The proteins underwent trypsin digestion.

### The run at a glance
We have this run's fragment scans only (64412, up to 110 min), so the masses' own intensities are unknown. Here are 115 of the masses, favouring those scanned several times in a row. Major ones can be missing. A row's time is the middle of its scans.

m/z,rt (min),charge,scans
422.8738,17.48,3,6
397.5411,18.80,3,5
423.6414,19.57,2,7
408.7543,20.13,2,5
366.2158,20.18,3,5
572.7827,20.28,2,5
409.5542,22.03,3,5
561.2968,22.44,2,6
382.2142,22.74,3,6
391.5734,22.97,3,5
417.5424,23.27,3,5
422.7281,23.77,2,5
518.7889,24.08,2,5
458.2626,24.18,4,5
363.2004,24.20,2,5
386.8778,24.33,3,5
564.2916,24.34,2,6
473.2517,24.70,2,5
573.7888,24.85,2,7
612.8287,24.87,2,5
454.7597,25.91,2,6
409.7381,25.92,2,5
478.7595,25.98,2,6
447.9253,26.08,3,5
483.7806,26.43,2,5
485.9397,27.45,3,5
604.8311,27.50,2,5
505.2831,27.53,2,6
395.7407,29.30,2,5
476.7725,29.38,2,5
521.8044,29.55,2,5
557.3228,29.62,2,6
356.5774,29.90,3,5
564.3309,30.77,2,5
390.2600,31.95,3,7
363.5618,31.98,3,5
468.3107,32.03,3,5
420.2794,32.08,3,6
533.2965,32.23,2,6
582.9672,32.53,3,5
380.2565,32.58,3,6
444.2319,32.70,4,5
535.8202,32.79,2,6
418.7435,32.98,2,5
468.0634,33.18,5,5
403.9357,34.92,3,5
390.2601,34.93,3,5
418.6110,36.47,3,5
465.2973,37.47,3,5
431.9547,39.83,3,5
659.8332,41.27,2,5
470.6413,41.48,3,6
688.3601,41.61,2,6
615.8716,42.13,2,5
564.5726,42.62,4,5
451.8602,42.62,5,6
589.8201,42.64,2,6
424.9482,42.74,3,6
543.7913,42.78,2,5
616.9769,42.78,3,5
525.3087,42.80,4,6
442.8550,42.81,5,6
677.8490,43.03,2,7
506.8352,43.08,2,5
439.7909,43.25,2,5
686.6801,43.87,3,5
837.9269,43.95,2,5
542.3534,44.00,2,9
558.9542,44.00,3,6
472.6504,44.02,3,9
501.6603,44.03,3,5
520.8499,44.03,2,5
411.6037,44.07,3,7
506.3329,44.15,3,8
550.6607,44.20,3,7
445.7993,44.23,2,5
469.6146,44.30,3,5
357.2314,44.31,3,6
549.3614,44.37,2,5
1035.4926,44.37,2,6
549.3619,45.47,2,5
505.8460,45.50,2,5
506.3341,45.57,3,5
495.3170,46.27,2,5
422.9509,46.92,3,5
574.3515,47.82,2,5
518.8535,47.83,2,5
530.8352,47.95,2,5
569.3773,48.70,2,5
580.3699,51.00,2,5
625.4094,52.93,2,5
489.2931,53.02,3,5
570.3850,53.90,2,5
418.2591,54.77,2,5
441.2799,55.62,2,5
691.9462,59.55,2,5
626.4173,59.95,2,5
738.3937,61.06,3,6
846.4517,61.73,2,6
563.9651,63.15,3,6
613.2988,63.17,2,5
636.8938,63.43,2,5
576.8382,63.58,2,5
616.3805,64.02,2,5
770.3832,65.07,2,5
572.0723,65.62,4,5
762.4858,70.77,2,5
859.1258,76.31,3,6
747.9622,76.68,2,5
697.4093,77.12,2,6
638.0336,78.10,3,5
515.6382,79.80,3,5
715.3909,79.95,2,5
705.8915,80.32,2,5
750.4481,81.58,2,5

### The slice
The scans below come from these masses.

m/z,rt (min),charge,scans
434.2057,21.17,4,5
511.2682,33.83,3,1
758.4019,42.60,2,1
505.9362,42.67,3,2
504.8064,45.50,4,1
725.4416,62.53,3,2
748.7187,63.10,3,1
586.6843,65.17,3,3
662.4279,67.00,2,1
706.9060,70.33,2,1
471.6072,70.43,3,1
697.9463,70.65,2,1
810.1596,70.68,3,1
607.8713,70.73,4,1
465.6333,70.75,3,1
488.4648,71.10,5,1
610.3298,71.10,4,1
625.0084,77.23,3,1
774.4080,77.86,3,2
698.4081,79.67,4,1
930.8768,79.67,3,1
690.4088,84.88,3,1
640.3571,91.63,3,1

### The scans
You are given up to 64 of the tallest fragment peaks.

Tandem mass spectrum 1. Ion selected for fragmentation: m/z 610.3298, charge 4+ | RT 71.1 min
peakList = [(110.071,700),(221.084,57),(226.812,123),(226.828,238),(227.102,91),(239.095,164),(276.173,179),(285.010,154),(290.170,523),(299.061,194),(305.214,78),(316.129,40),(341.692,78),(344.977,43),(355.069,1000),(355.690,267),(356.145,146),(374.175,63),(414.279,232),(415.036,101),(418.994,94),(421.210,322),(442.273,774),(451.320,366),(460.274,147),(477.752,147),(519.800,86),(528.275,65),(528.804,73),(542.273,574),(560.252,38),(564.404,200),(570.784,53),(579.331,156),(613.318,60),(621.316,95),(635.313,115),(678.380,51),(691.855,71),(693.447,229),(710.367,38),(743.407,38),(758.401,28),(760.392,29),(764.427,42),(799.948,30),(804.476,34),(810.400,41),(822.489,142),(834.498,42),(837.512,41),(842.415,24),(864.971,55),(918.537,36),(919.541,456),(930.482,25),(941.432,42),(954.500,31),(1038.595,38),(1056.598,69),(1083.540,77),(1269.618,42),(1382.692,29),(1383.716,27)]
What each peak is: immonium H (110.07), internal-PE (227.10), b2^2+ (290.17), cleaved tag (305.21), internal-EW (316.13), b3^2+ (355.69), internal-PEE (356.15), internal-MLE (374.18), a1 (414.28), b4^2+ (421.21), b1 (442.27), y1 (451.32), y5^2+ (460.27), b5^2+ (477.75), y6-H2O^2+ (519.80), y6^2+ (528.80), b6^2+ (542.27), internal-MLEW (560.25), y2 (564.40), b2 (579.33), b7^2+ (635.31), y8^2+ (678.38), b8^2+ (691.86), y3 (693.45), b3 (710.37), b9^2+ (760.39), y4-H2O (804.48), y4 (822.49), y11^2+ (864.97), y5 (919.54), y12^2+ (930.48), b5 (954.50), y6-H2O (1038.60), y6 (1056.60), b6 (1083.54), b7 (1269.62), b8 (1382.69)
Best match: (tmtpro)-HHMMLEWIHPEELK(tmtpro)
How sure: 99%
Next best: none in contention

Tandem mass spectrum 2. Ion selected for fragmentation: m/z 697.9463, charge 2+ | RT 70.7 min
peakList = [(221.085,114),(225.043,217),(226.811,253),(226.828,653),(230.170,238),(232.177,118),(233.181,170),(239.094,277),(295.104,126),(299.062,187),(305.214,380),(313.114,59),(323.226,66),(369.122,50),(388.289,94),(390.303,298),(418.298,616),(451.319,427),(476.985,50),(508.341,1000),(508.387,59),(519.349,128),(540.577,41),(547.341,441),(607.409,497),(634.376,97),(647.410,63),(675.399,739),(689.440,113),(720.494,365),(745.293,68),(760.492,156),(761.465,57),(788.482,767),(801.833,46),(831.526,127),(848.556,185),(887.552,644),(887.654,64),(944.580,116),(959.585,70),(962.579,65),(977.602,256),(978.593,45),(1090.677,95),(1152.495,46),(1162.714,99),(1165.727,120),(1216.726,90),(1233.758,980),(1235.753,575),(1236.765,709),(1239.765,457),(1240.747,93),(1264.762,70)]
What each peak is: cleaved tag (305.21), a1 (390.30), b1 (418.30), y1 (451.32), y2 (508.34), a2 (519.35), b2 (547.34), y3 (607.41), a3 (647.41), b3 (675.40), parent-NH3^2+ (689.44), y4 (720.49), a4 (760.49), b4 (788.48), y5-NH3 (831.53), y5 (848.56), b5 (887.55), b6 (944.58), y6-H2O (959.59), y6 (977.60)
Best match: (tmtpro)-LEQLVGK(tmtpro)
How sure: 99%
Next best: none in contention

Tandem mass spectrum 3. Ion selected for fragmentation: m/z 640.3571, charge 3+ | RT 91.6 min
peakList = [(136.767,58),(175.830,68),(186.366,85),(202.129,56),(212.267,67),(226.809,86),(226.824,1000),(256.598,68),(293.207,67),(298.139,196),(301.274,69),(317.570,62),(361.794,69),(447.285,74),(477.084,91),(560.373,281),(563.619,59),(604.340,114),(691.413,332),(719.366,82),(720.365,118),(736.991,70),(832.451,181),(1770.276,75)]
What each peak is: internal-PAE (298.14), b2 (447.29), b3 (560.37), y6 (604.34), b4 (691.41), y7 (719.37), y8 (832.45)
Best match: (tmtpro)-AALMPAEVIDALSSAR
How sure: 90%
Next best: none in contention

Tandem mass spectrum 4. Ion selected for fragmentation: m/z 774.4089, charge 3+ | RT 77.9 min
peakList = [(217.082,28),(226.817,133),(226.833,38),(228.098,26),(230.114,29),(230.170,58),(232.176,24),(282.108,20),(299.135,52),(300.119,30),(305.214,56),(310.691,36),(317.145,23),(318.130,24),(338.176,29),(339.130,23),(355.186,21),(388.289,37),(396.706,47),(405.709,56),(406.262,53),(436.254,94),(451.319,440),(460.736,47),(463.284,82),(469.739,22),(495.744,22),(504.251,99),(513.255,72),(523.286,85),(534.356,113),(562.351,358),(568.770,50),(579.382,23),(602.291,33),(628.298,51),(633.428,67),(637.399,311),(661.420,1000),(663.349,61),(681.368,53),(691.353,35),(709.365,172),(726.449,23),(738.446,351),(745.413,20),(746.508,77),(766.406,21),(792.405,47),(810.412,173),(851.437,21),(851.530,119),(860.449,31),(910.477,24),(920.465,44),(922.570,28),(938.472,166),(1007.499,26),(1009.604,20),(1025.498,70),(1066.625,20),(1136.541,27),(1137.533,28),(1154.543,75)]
What each peak is: internal-SE (217.08), internal-TQ (230.11), internal-TQS-H2O (299.14), internal-SET-H2O (300.12), cleaved tag (305.21), y2-NH3^2+ (310.69), internal-TQS (317.15), internal-SET (318.13), b1 (436.25), y1 (451.32), b2 (523.29), y2 (637.40), a3 (681.37), b3-H2O (691.35), b3 (709.37), y3 (738.45), b4-H2O (792.41), b4 (810.41), y4 (851.53), a5 (910.48), b5-H2O (920.47), y5 (922.57), b5 (938.47), b6-H2O (1007.50), y6 (1009.60), b6 (1025.50), y7 (1066.63), b7-H2O (1136.54), b7 (1154.54)
Best match: (tmtpro)-MSWTQSETGSAITWK(tmtpro)
How sure: 99%
Next best: none in contention

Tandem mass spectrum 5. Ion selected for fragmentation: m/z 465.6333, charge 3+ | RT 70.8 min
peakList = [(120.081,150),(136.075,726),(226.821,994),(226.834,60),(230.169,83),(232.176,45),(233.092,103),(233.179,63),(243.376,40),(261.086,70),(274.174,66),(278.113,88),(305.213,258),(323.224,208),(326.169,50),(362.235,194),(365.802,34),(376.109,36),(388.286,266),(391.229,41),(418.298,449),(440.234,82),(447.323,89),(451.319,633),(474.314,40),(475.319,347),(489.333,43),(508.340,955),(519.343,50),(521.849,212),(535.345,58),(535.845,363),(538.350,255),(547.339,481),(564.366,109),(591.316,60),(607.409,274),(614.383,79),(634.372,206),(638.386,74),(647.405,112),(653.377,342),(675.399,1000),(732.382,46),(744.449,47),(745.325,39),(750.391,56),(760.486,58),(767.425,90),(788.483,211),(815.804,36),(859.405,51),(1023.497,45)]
The same neutral mass as scan 2, at another charge and at about the same time. The peaks in common include scan 2's b1, b2, b3, b4, y1, y2 and y3.
What each peak is: cleaved tag (305.21), b1 (418.30), y1 (451.32), y2 (508.34), a2 (519.34), b2 (547.34), y3 (607.41), a3 (647.41), b3 (675.40), a4 (760.49), b4 (788.48)
Best match: (tmtpro)-LEQLVGK(tmtpro)
How sure: 99%
Next best: none in contention

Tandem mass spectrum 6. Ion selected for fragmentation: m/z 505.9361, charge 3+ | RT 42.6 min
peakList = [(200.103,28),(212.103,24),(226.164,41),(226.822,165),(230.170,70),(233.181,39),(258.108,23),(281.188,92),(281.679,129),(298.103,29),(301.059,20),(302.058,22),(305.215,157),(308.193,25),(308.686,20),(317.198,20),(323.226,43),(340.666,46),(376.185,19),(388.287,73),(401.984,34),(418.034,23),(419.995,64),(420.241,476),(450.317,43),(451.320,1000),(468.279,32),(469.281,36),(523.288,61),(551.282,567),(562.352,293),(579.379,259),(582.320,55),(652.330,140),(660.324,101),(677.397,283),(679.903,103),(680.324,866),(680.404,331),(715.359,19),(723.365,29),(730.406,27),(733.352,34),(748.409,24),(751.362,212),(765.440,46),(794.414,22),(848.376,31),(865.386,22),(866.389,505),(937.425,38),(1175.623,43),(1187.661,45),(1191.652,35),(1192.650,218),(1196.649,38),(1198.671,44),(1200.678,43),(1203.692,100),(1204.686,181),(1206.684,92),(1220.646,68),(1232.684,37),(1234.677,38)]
What each peak is: internal-AQ (200.10), y1^2+ (226.16), internal-ADA (258.11), y2-NH3^2+ (281.68), cleaved tag (305.22), y3-NH3^2+ (317.20), b1 (420.24), y1 (451.32), a2 (523.29), b2 (551.28), y2-NH3 (562.35), y2 (579.38), a3 (652.33), b3 (680.32), a4 (723.37), b4-H2O (733.35), b4 (751.36), y4 (765.44), b5-H2O (848.38), b5 (866.39), b6 (937.43)
Best match: (tmtpro)-DMEADAQK(tmtpro)
How sure: 99%
Next best: none in contention

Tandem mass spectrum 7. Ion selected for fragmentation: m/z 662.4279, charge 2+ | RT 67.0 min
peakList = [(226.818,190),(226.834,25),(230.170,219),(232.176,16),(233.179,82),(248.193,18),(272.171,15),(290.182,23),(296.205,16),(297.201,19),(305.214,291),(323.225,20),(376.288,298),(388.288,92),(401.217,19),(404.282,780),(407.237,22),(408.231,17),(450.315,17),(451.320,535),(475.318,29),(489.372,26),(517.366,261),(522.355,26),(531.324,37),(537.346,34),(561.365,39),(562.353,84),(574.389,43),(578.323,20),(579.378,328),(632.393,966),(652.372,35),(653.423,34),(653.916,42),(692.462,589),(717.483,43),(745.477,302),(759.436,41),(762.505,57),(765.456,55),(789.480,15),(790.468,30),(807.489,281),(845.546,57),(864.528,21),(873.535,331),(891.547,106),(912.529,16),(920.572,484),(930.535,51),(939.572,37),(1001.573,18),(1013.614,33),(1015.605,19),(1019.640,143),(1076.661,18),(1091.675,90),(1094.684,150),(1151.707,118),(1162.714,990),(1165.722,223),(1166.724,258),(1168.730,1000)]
What each peak is: nothing assigned
Best match: unknown

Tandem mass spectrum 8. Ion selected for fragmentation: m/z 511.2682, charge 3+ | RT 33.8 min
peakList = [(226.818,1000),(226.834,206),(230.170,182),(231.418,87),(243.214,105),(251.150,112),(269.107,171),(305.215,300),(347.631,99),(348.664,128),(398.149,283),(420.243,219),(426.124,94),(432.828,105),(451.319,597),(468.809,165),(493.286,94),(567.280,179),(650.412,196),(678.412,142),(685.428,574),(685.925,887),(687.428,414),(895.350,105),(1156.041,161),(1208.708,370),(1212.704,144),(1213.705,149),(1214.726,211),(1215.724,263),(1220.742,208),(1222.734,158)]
Relative to scan 6, this peptide measures about 16.00 Da heavier. Shared peaks include scan 6's b1 and y1. Shifted by that mass: that scan's b2 to 567.28.
What each peak is: cleaved tag (305.22), b1 (420.24), y1 (451.32), b2 (567.28), y3 (650.41)
Best match: (tmtpro)-DM(ox)EADAQK(tmtpro)
How sure: 90%
Next best: none in contention

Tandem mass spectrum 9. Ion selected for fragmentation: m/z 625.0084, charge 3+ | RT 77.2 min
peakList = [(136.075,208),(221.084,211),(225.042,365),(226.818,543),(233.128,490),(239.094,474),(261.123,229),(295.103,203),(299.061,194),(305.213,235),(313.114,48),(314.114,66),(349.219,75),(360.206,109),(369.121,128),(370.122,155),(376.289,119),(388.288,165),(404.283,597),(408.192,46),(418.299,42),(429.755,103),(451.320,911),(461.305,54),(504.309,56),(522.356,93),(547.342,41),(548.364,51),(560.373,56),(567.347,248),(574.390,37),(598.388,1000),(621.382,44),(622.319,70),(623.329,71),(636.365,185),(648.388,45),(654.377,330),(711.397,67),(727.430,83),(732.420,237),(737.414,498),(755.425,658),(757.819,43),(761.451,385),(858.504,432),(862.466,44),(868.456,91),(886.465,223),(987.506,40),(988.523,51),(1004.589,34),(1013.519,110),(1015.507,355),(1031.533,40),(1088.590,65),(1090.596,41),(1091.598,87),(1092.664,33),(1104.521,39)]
What each peak is: immonium Y (136.08), internal-PY-CO (233.13), internal-PY (261.12), cleaved tag (305.21), a1 (376.29), b1 (404.28), internal-PYF (408.19), y4^2+ (429.76), y1 (451.32), b2 (567.35), y2 (598.39), b3-H2O (636.37), b3 (654.38), a4 (727.43), b4-H2O (737.41), b4 (755.43), y3 (761.45), y4 (858.50), b5-H2O (868.46), b5 (886.47), b6 (1015.51)
Best match: (tmtpro)-VYSTMEPYFK(tmtpro)
How sure: 99%
Next best: none in contention

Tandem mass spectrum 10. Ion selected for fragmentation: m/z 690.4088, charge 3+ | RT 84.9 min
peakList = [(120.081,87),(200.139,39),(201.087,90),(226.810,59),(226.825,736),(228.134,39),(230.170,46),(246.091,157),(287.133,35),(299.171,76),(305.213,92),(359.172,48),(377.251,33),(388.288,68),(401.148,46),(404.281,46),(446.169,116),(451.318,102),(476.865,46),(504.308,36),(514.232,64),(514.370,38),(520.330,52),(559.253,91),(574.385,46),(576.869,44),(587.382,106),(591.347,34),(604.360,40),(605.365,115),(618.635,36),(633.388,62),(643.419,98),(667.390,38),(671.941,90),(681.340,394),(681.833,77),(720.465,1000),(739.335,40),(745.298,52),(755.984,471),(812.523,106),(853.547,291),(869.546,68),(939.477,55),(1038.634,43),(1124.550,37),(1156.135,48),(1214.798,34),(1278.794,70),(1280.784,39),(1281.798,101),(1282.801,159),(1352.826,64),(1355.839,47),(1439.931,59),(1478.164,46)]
What each peak is: internal-NI-CO (200.14), b2 (201.09), internal-NI (228.13), internal-MN (246.09), internal-NIA (299.17), cleaved tag (305.21), internal-MNI (359.17), b4 (446.17), y4 (514.37), b5 (559.25), internal-PGK(tmtpro) (587.38), y5 (643.42), y9^2+ (671.94), y10^2+ (720.47), y11^2+ (755.98), y12^2+ (812.52), y7 (853.55), y13^2+ (869.55), y10 (1439.93)
Best match: AEMNIAPGK(tmtpro)PLELLLR
How sure: 99%
Next best: none in contention

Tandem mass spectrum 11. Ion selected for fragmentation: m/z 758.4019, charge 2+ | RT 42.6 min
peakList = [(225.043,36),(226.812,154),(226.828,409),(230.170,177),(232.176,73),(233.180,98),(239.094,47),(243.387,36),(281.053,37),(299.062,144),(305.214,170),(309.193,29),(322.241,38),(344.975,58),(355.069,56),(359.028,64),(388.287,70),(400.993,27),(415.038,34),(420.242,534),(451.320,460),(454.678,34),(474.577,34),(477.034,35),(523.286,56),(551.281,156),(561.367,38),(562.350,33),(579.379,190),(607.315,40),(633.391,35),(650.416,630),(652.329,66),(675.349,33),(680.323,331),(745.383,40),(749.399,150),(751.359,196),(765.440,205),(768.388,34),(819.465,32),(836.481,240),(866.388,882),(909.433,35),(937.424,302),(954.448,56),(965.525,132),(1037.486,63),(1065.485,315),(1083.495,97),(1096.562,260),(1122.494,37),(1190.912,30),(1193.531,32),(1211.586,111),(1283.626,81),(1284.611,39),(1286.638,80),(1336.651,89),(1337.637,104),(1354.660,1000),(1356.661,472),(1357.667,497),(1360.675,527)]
The same neutral mass as scan 6, at another charge and at about the same time. Recurring here: scan 6's b2, b3, b4, b5, b6, y1, y2 and y4.
What each peak is: cleaved tag (305.21), b1 (420.24), y1 (451.32), a2 (523.29), b2 (551.28), y2-H2O (561.37), y2-NH3 (562.35), y2 (579.38), y3-NH3 (633.39), y3 (650.42), a3 (652.33), b3 (680.32), parent-H2O^2+ (749.40), b4 (751.36), y4 (765.44), y5 (836.48), b5 (866.39), a6 (909.43), b6 (937.42), y6 (965.53), a7 (1037.49), b7 (1065.49), y7 (1096.56)
Best match: (tmtpro)-DMEADAQK(tmtpro)
How sure: 99%
Next best: none in contention

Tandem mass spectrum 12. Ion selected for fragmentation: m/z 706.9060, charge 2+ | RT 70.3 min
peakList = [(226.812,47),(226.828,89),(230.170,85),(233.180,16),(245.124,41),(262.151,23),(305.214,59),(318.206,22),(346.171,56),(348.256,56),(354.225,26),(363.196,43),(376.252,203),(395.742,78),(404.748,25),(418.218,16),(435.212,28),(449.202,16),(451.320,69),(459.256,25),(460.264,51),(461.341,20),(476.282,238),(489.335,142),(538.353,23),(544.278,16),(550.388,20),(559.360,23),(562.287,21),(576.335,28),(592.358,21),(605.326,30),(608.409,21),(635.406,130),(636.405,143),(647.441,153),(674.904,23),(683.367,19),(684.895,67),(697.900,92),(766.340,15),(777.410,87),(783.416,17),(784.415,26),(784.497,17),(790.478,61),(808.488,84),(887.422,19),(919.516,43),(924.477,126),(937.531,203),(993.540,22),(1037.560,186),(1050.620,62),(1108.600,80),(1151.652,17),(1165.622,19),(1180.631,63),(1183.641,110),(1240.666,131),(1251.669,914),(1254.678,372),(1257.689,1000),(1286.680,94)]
What each peak is: y2-NH3 (245.12), y2 (262.15), cleaved tag (305.21), y3-NH3 (346.17), a1 (348.26), y3 (363.20), b1 (376.25), internal-FATE (449.20), y4-NH3 (459.26), a2 (461.34), y4 (476.28), b2 (489.34), y5 (605.33), a3 (608.41), b3 (636.41), parent-H2O^2+ (697.90), y7 (777.41), b5-H2O (790.48), b5 (808.49), b6-H2O (919.52), y8 (924.48), b6 (937.53), y9 (1037.56), b7 (1050.62), b8 (1151.65)
Best match: (tmtpro)-ALFATEITSR
How sure: 99%
Next best: none in contention

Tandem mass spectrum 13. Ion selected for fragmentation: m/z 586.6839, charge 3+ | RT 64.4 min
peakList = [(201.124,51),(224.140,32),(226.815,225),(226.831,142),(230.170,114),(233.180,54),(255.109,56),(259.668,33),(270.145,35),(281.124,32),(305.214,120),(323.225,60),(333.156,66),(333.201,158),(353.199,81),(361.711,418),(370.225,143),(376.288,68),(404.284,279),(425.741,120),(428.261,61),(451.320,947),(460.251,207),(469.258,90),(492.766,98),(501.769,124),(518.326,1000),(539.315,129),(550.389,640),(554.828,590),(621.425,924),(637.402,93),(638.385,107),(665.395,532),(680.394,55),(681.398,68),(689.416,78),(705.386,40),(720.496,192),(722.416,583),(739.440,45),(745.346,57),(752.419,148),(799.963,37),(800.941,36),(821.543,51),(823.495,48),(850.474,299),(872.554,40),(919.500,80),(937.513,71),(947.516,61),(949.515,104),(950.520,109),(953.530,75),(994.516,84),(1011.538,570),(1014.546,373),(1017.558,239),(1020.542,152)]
What each peak is: internal-TV (201.12), cleaved tag (305.21), internal-FGQ (333.16), a1 (376.29), b1 (404.28), y1 (451.32), b2 (518.33), y2 (550.39), y3 (621.43), a3 (637.40), b3 (665.40), b4-NH3 (705.39), y4 (720.50), b4 (722.42), y5 (821.54), b5 (850.47), b6-H2O (919.50), b6 (937.51), b7-H2O (1020.54)
Best match: (tmtpro)-VNFGQSTVAVK(tmtpro)
How sure: 99%
Next best: none in contention

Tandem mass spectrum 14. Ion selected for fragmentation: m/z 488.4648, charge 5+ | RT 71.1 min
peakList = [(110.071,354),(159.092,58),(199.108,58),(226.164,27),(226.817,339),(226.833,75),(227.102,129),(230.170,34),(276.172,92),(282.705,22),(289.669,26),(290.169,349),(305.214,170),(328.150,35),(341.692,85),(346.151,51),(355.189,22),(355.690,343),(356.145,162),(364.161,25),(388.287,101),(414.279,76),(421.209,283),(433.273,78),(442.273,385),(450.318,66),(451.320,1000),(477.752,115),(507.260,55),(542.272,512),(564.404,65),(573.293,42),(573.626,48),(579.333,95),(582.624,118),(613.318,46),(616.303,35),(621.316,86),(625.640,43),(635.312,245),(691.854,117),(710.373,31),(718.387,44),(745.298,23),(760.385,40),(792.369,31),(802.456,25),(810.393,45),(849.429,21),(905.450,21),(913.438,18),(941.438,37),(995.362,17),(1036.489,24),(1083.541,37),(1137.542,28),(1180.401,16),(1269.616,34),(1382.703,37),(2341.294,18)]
Same neutral mass as scan 1, in a different charge state and at about the same time. The peaks in common include that scan's b6^2+, b7, b7^2+, b8, b8^2+, b9^2+, y1 and y2.
What each peak is: immonium H (110.07), immonium W (159.09), internal-PE-CO (199.11), y1^2+ (226.16), internal-PE (227.10), y2^2+ (282.71), b2^2+ (290.17), cleaved tag (305.21), internal-HPE-H2O (346.15), b3^2+ (355.69), internal-PEE (356.15), internal-HPE (364.16), a1 (414.28), b4^2+ (421.21), b1 (442.27), y1 (451.32), b5^2+ (477.75), b9^3+ (507.26), b6^2+ (542.27), y2 (564.40), b2 (579.33), b11^3+ (582.62), b12^3+ (625.64), b7^2+ (635.31), b8^2+ (691.85), b3 (710.37), b9^2+ (760.39), b6 (1083.54), b7 (1269.62), b8 (1382.70)
Best match: (tmtpro)-HHMMLEWIHPEELK(tmtpro)
How sure: 99%
Next best: none in contention

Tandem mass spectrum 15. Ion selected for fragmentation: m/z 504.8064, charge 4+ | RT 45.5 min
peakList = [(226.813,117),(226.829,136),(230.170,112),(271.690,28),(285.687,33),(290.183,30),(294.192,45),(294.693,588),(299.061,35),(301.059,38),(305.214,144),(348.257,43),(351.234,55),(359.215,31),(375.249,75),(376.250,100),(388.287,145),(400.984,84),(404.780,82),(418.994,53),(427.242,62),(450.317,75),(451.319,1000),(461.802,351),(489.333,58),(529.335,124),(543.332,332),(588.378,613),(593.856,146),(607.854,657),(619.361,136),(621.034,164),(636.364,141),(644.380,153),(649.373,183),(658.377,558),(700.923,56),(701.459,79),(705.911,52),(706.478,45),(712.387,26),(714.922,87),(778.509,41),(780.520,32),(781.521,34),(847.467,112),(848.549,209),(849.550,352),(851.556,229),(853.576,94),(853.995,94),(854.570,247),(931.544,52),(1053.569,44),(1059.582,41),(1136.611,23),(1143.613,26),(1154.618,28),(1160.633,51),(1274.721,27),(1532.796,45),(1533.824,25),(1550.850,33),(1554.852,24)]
What each peak is: y2^2+ (294.69), cleaved tag (305.21), a1 (348.26), y3^2+ (351.23), b1 (376.25), b2^2+ (404.78), y1 (451.32), b4^2+ (461.80), b5^2+ (543.33), y2 (588.38), b6^2+ (607.85), b7-H2O^2+ (649.37), b7^2+ (658.38), y3 (701.46), b8-H2O^2+ (705.91), b8^2+ (714.92), b3-NH3 (848.55), y5 (931.54)
Best match: (tmtpro)-AK(tmtpro)GGYETLHK(tmtpro)
How sure: 99%
Next best: none in contention

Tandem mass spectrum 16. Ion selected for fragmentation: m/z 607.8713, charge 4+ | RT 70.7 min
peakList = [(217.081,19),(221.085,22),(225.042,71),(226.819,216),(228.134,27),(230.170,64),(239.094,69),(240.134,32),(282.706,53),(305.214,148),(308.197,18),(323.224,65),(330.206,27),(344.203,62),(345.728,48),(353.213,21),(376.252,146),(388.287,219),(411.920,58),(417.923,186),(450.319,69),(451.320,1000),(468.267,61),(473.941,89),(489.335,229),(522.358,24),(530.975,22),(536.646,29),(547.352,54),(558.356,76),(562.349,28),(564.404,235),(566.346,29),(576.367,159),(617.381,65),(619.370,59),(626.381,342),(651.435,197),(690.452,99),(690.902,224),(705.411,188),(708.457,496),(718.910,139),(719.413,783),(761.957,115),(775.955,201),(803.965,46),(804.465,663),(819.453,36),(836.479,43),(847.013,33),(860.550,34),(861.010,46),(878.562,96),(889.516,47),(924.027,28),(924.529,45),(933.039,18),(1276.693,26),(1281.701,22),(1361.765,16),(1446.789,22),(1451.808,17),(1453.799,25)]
What each peak is: internal-SE (217.08), internal-GLG (228.13), y2^2+ (282.71), cleaved tag (305.21), y4-H2O^2+ (345.73), b1 (376.25), y1 (451.32), b2 (489.34), internal-NK(tmtpro) (547.35), b3-H2O (558.36), internal-K(tmtpro)E (562.35), y2 (564.40), b3 (576.37), b6-H2O^2+ (617.38), internal-K(tmtpro)EG (619.37), b6^2+ (626.38), y3 (651.44), y4-H2O (690.45), b7^2+ (690.90), b4 (705.41), y4 (708.46), b8^2+ (719.41), b9^2+ (775.96), b10^2+ (804.47), b5 (819.45), y6-H2O (860.55), b11^2+ (861.01), y6 (878.56), b12^2+ (889.52), b13-H2O^2+ (924.03), b13-NH3^2+ (924.53), b13^2+ (933.04)
Best match: (tmtpro)-ALSENK(tmtpro)EGLGLGSLK(tmtpro)
How sure: 99%
Next best: none in contention

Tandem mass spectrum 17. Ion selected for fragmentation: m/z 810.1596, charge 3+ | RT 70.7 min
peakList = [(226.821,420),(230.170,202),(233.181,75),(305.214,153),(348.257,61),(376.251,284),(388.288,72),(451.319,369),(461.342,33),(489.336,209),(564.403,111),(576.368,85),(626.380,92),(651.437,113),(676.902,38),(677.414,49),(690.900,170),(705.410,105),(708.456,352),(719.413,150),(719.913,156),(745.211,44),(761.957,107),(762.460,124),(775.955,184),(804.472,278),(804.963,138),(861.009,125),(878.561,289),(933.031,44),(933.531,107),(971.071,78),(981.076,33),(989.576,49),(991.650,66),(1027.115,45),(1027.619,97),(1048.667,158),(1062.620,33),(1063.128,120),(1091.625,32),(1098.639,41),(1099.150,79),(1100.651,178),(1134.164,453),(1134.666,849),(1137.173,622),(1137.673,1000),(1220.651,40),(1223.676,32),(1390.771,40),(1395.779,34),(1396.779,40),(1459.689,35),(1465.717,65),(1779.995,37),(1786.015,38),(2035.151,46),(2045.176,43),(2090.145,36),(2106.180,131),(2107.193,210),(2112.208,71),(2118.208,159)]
The same neutral mass as scan 16, at another charge and at about the same time. Recurring here: that scan's b10^2+, b11^2+, b13^2+, y1, y2, y3, y4 and y6.
What each peak is: cleaved tag (305.21), a1 (348.26), b1 (376.25), y1 (451.32), a2 (461.34), b2 (489.34), y2 (564.40), b3 (576.37), b6^2+ (626.38), y3 (651.44), a4 (677.41), b7^2+ (690.90), b4 (705.41), y4 (708.46), b8^2+ (719.41), b8^2+ isotope (719.91), b9^2+ (775.96), b10^2+ (804.47), b11^2+ (861.01), y6 (878.56), b13^2+ (933.03), b14^2+ (989.58), y7 (991.65), y14^2+ (1027.12), y14^2+ isotope (1027.62), y8 (1048.67)
Best match: (tmtpro)-ALSENK(tmtpro)EGLGLGSLK(tmtpro)
How sure: 99%
Next best: none in contention

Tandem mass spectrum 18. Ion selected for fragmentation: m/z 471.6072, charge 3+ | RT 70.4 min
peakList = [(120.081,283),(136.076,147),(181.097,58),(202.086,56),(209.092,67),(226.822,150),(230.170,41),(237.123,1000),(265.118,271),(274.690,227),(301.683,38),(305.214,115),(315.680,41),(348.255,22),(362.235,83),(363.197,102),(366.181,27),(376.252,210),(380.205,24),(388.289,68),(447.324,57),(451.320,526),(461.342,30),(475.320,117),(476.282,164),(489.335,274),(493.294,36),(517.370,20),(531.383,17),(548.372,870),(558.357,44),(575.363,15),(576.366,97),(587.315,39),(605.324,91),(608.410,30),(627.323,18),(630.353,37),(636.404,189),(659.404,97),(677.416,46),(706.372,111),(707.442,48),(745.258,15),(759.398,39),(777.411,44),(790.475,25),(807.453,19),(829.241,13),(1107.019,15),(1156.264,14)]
The same neutral mass as scan 12, in a different charge state and at about the same time. Shared peaks include that scan's b1, b2, b3, y3, y4, y5 and y7.
What each peak is: immonium F (120.08), cleaved tag (305.21), a1 (348.26), y3 (363.20), b1 (376.25), y7-H2O^2+ (380.21), a2 (461.34), y4 (476.28), b2 (489.34), y5-H2O (587.32), y5 (605.32), a3 (608.41), b3 (636.40), y6 (706.37), b4 (707.44), y7-H2O (759.40), y7 (777.41), b5-H2O (790.48)
Best match: (tmtpro)-ALFATEITSR
How sure: 99%
Next best: none in contention

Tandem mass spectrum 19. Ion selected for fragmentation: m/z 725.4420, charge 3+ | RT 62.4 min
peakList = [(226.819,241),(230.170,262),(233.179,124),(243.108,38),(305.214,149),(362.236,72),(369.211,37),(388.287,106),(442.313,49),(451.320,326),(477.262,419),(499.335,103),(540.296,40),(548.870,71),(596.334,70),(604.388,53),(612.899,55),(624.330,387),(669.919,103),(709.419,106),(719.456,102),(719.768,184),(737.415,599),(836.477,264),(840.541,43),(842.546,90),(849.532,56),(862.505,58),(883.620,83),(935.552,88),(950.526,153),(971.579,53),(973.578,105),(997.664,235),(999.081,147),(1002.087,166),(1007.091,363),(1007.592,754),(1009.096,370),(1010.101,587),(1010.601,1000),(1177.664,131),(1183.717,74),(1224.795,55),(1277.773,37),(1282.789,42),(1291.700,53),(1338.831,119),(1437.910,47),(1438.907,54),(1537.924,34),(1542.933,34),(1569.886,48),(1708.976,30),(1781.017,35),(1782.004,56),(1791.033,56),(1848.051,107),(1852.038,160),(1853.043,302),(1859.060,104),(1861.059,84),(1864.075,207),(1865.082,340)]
What each peak is: cleaved tag (305.21), b1 (362.24), y2^2+ (442.31), y1 (451.32), b2 (477.26), y3^2+ (499.34), y4^2+ (548.87), a3 (596.33), y5-NH3^2+ (604.39), y5^2+ (612.90), b3 (624.33), y6^2+ (669.92), a4 (709.42), y7^2+ (719.46), parent-NH3^3+ (719.77), b4 (737.42), b5 (836.48), y9^2+ (849.53), b10^2+ (862.51), y2 (883.62), b6 (950.53), y3 (997.66), b8 (1177.66), y5 (1224.80), b9 (1291.70), y6 (1338.83), y7 (1437.91), y7 isotope (1438.91)
Best match: (tmtpro)-GDFIVNQVNK(tmtpro)K(tmtpro)
How sure: 99%
Next best: none in contention

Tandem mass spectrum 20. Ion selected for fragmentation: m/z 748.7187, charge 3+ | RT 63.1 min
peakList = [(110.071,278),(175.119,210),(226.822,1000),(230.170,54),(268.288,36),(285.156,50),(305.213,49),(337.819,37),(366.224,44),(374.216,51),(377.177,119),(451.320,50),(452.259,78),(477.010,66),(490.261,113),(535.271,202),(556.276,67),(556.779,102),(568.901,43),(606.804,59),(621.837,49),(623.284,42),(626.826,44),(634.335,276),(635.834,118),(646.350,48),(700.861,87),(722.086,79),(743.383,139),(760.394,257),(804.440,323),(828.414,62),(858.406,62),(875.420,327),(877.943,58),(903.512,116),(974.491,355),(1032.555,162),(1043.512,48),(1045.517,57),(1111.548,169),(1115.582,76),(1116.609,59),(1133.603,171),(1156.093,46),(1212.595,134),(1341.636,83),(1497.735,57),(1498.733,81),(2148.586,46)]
What each peak is: immonium H (110.07), y1 (175.12), cleaved tag (305.21), y3 (377.18), y4 (490.26), b2 (535.27), y10^2+ (556.28), y11^2+ (606.80), b9-H2O^2+ (626.83), b3 (634.34), b9^2+ (635.83), y6 (646.35), y7 (760.39), b5 (804.44), b13^2+ (828.41), y8 (875.42), b14^2+ (877.94), b6 (903.51), y9 (974.49), b7 (1032.56), y10 (1111.55), b8-H2O (1115.58), b8 (1133.60), y11 (1212.60), y12 (1341.64), y14 (1497.74), y14 isotope (1498.73)
Best match: (tmtpro)-DDVLGVETHVDNGVISDR
How sure: 99%
Next best: none in contention

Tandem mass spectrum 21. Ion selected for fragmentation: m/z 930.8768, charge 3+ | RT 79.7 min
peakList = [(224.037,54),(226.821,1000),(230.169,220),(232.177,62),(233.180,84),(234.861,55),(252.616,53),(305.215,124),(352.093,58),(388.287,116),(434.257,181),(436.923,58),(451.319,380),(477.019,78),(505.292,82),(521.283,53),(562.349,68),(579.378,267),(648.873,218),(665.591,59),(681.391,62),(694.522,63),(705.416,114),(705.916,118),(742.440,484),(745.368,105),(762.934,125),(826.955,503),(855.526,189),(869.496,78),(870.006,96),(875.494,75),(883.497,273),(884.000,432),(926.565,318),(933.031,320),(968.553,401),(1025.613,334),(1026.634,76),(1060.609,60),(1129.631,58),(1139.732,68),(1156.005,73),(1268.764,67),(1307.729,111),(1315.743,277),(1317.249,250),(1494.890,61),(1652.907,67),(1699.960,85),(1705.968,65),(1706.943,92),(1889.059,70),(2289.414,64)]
What each peak is: cleaved tag (305.22), b1 (434.26), y1 (451.32), b2 (521.28), y2-NH3 (562.35), y2 (579.38), b6^2+ (648.87), b7^2+ (705.42), b7^2+ isotope (705.92), y3 (742.44), b9^2+ (826.96), y4 (855.53), b10^2+ (883.50), b10^2+ isotope (884.00), y5 (926.57), b11^2+ (933.03), b12^2+ (968.55), y10 (1494.89), b9 (1652.91)
Best match: (tmtpro)-ESTQNK(tmtpro)LNEIVAIYQK(tmtpro)
How sure: 99%
Next best: none in contention

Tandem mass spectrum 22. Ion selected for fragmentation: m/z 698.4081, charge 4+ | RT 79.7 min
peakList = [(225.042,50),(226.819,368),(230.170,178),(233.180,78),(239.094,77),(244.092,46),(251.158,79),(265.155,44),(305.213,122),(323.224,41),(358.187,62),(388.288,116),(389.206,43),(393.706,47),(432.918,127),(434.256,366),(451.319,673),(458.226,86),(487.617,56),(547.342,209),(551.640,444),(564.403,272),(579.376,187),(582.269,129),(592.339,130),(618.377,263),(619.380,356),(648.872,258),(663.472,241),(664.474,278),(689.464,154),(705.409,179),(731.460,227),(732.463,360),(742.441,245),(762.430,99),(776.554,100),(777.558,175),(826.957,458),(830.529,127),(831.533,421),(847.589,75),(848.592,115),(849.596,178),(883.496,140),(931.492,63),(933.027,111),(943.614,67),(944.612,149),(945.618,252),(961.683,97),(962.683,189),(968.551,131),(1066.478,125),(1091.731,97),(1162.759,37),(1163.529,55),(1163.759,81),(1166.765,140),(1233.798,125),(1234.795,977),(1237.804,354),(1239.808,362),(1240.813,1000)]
Same neutral mass as scan 21, at another charge and at about the same time. Shared peaks include that scan's b7^2+, b9^2+, b10^2+, b11^2+, b12^2+, y1, y2 and y3.
What each peak is: cleaved tag (305.21), b1 (434.26), y1 (451.32), y2 (579.38), b6^2+ (648.87), b7^2+ (705.41), y3 (742.44), b8^2+ (762.43), b9^2+ (826.96), b10^2+ (883.50), b11^2+ (933.03), b12^2+ (968.55)
Best match: (tmtpro)-ESTQNK(tmtpro)LNEIVAIYQK(tmtpro)
How sure: 99%
Next best: none in contention

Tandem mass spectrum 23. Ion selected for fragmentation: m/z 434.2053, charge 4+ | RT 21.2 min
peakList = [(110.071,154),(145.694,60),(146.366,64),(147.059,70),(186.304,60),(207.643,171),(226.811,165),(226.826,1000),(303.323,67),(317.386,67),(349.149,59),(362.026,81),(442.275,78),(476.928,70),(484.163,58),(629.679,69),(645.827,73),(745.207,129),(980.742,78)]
What each peak is: nothing assigned
Best match: no peptide assigned

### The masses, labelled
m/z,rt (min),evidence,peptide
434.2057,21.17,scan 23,no label
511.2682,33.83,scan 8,(tmtpro)-DM(ox)EADAQK(tmtpro)
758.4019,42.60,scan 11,(tmtpro)-DMEADAQK(tmtpro)
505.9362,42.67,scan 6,(tmtpro)-DMEADAQK(tmtpro)
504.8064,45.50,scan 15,(tmtpro)-AK(tmtpro)GGYETLHK(tmtpro)
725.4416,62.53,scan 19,(tmtpro)-GDFIVNQVNK(tmtpro)K(tmtpro)
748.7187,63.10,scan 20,(tmtpro)-DDVLGVETHVDNGVISDR
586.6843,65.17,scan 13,(tmtpro)-VNFGQSTVAVK(tmtpro)
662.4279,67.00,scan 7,no label
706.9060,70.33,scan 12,(tmtpro)-ALFATEITSR
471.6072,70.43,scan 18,(tmtpro)-ALFATEITSR
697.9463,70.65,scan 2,(tmtpro)-LEQLVGK(tmtpro)
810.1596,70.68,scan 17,(tmtpro)-ALSENK(tmtpro)EGLGLGSLK(tmtpro)
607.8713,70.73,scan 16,(tmtpro)-ALSENK(tmtpro)EGLGLGSLK(tmtpro)
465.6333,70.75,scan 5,(tmtpro)-LEQLVGK(tmtpro)
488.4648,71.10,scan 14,(tmtpro)-HHMMLEWIHPEELK(tmtpro)
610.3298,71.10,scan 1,(tmtpro)-HHMMLEWIHPEELK(tmtpro)
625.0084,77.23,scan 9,(tmtpro)-VYSTMEPYFK(tmtpro)
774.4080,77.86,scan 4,(tmtpro)-MSWTQSETGSAITWK(tmtpro)
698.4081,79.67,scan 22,(tmtpro)-ESTQNK(tmtpro)LNEIVAIYQK(tmtpro)
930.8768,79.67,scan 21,(tmtpro)-ESTQNK(tmtpro)LNEIVAIYQK(tmtpro)
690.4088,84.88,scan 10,AEMNIAPGK(tmtpro)PLELLLR
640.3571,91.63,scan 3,(tmtpro)-AALMPAEVIDALSSAR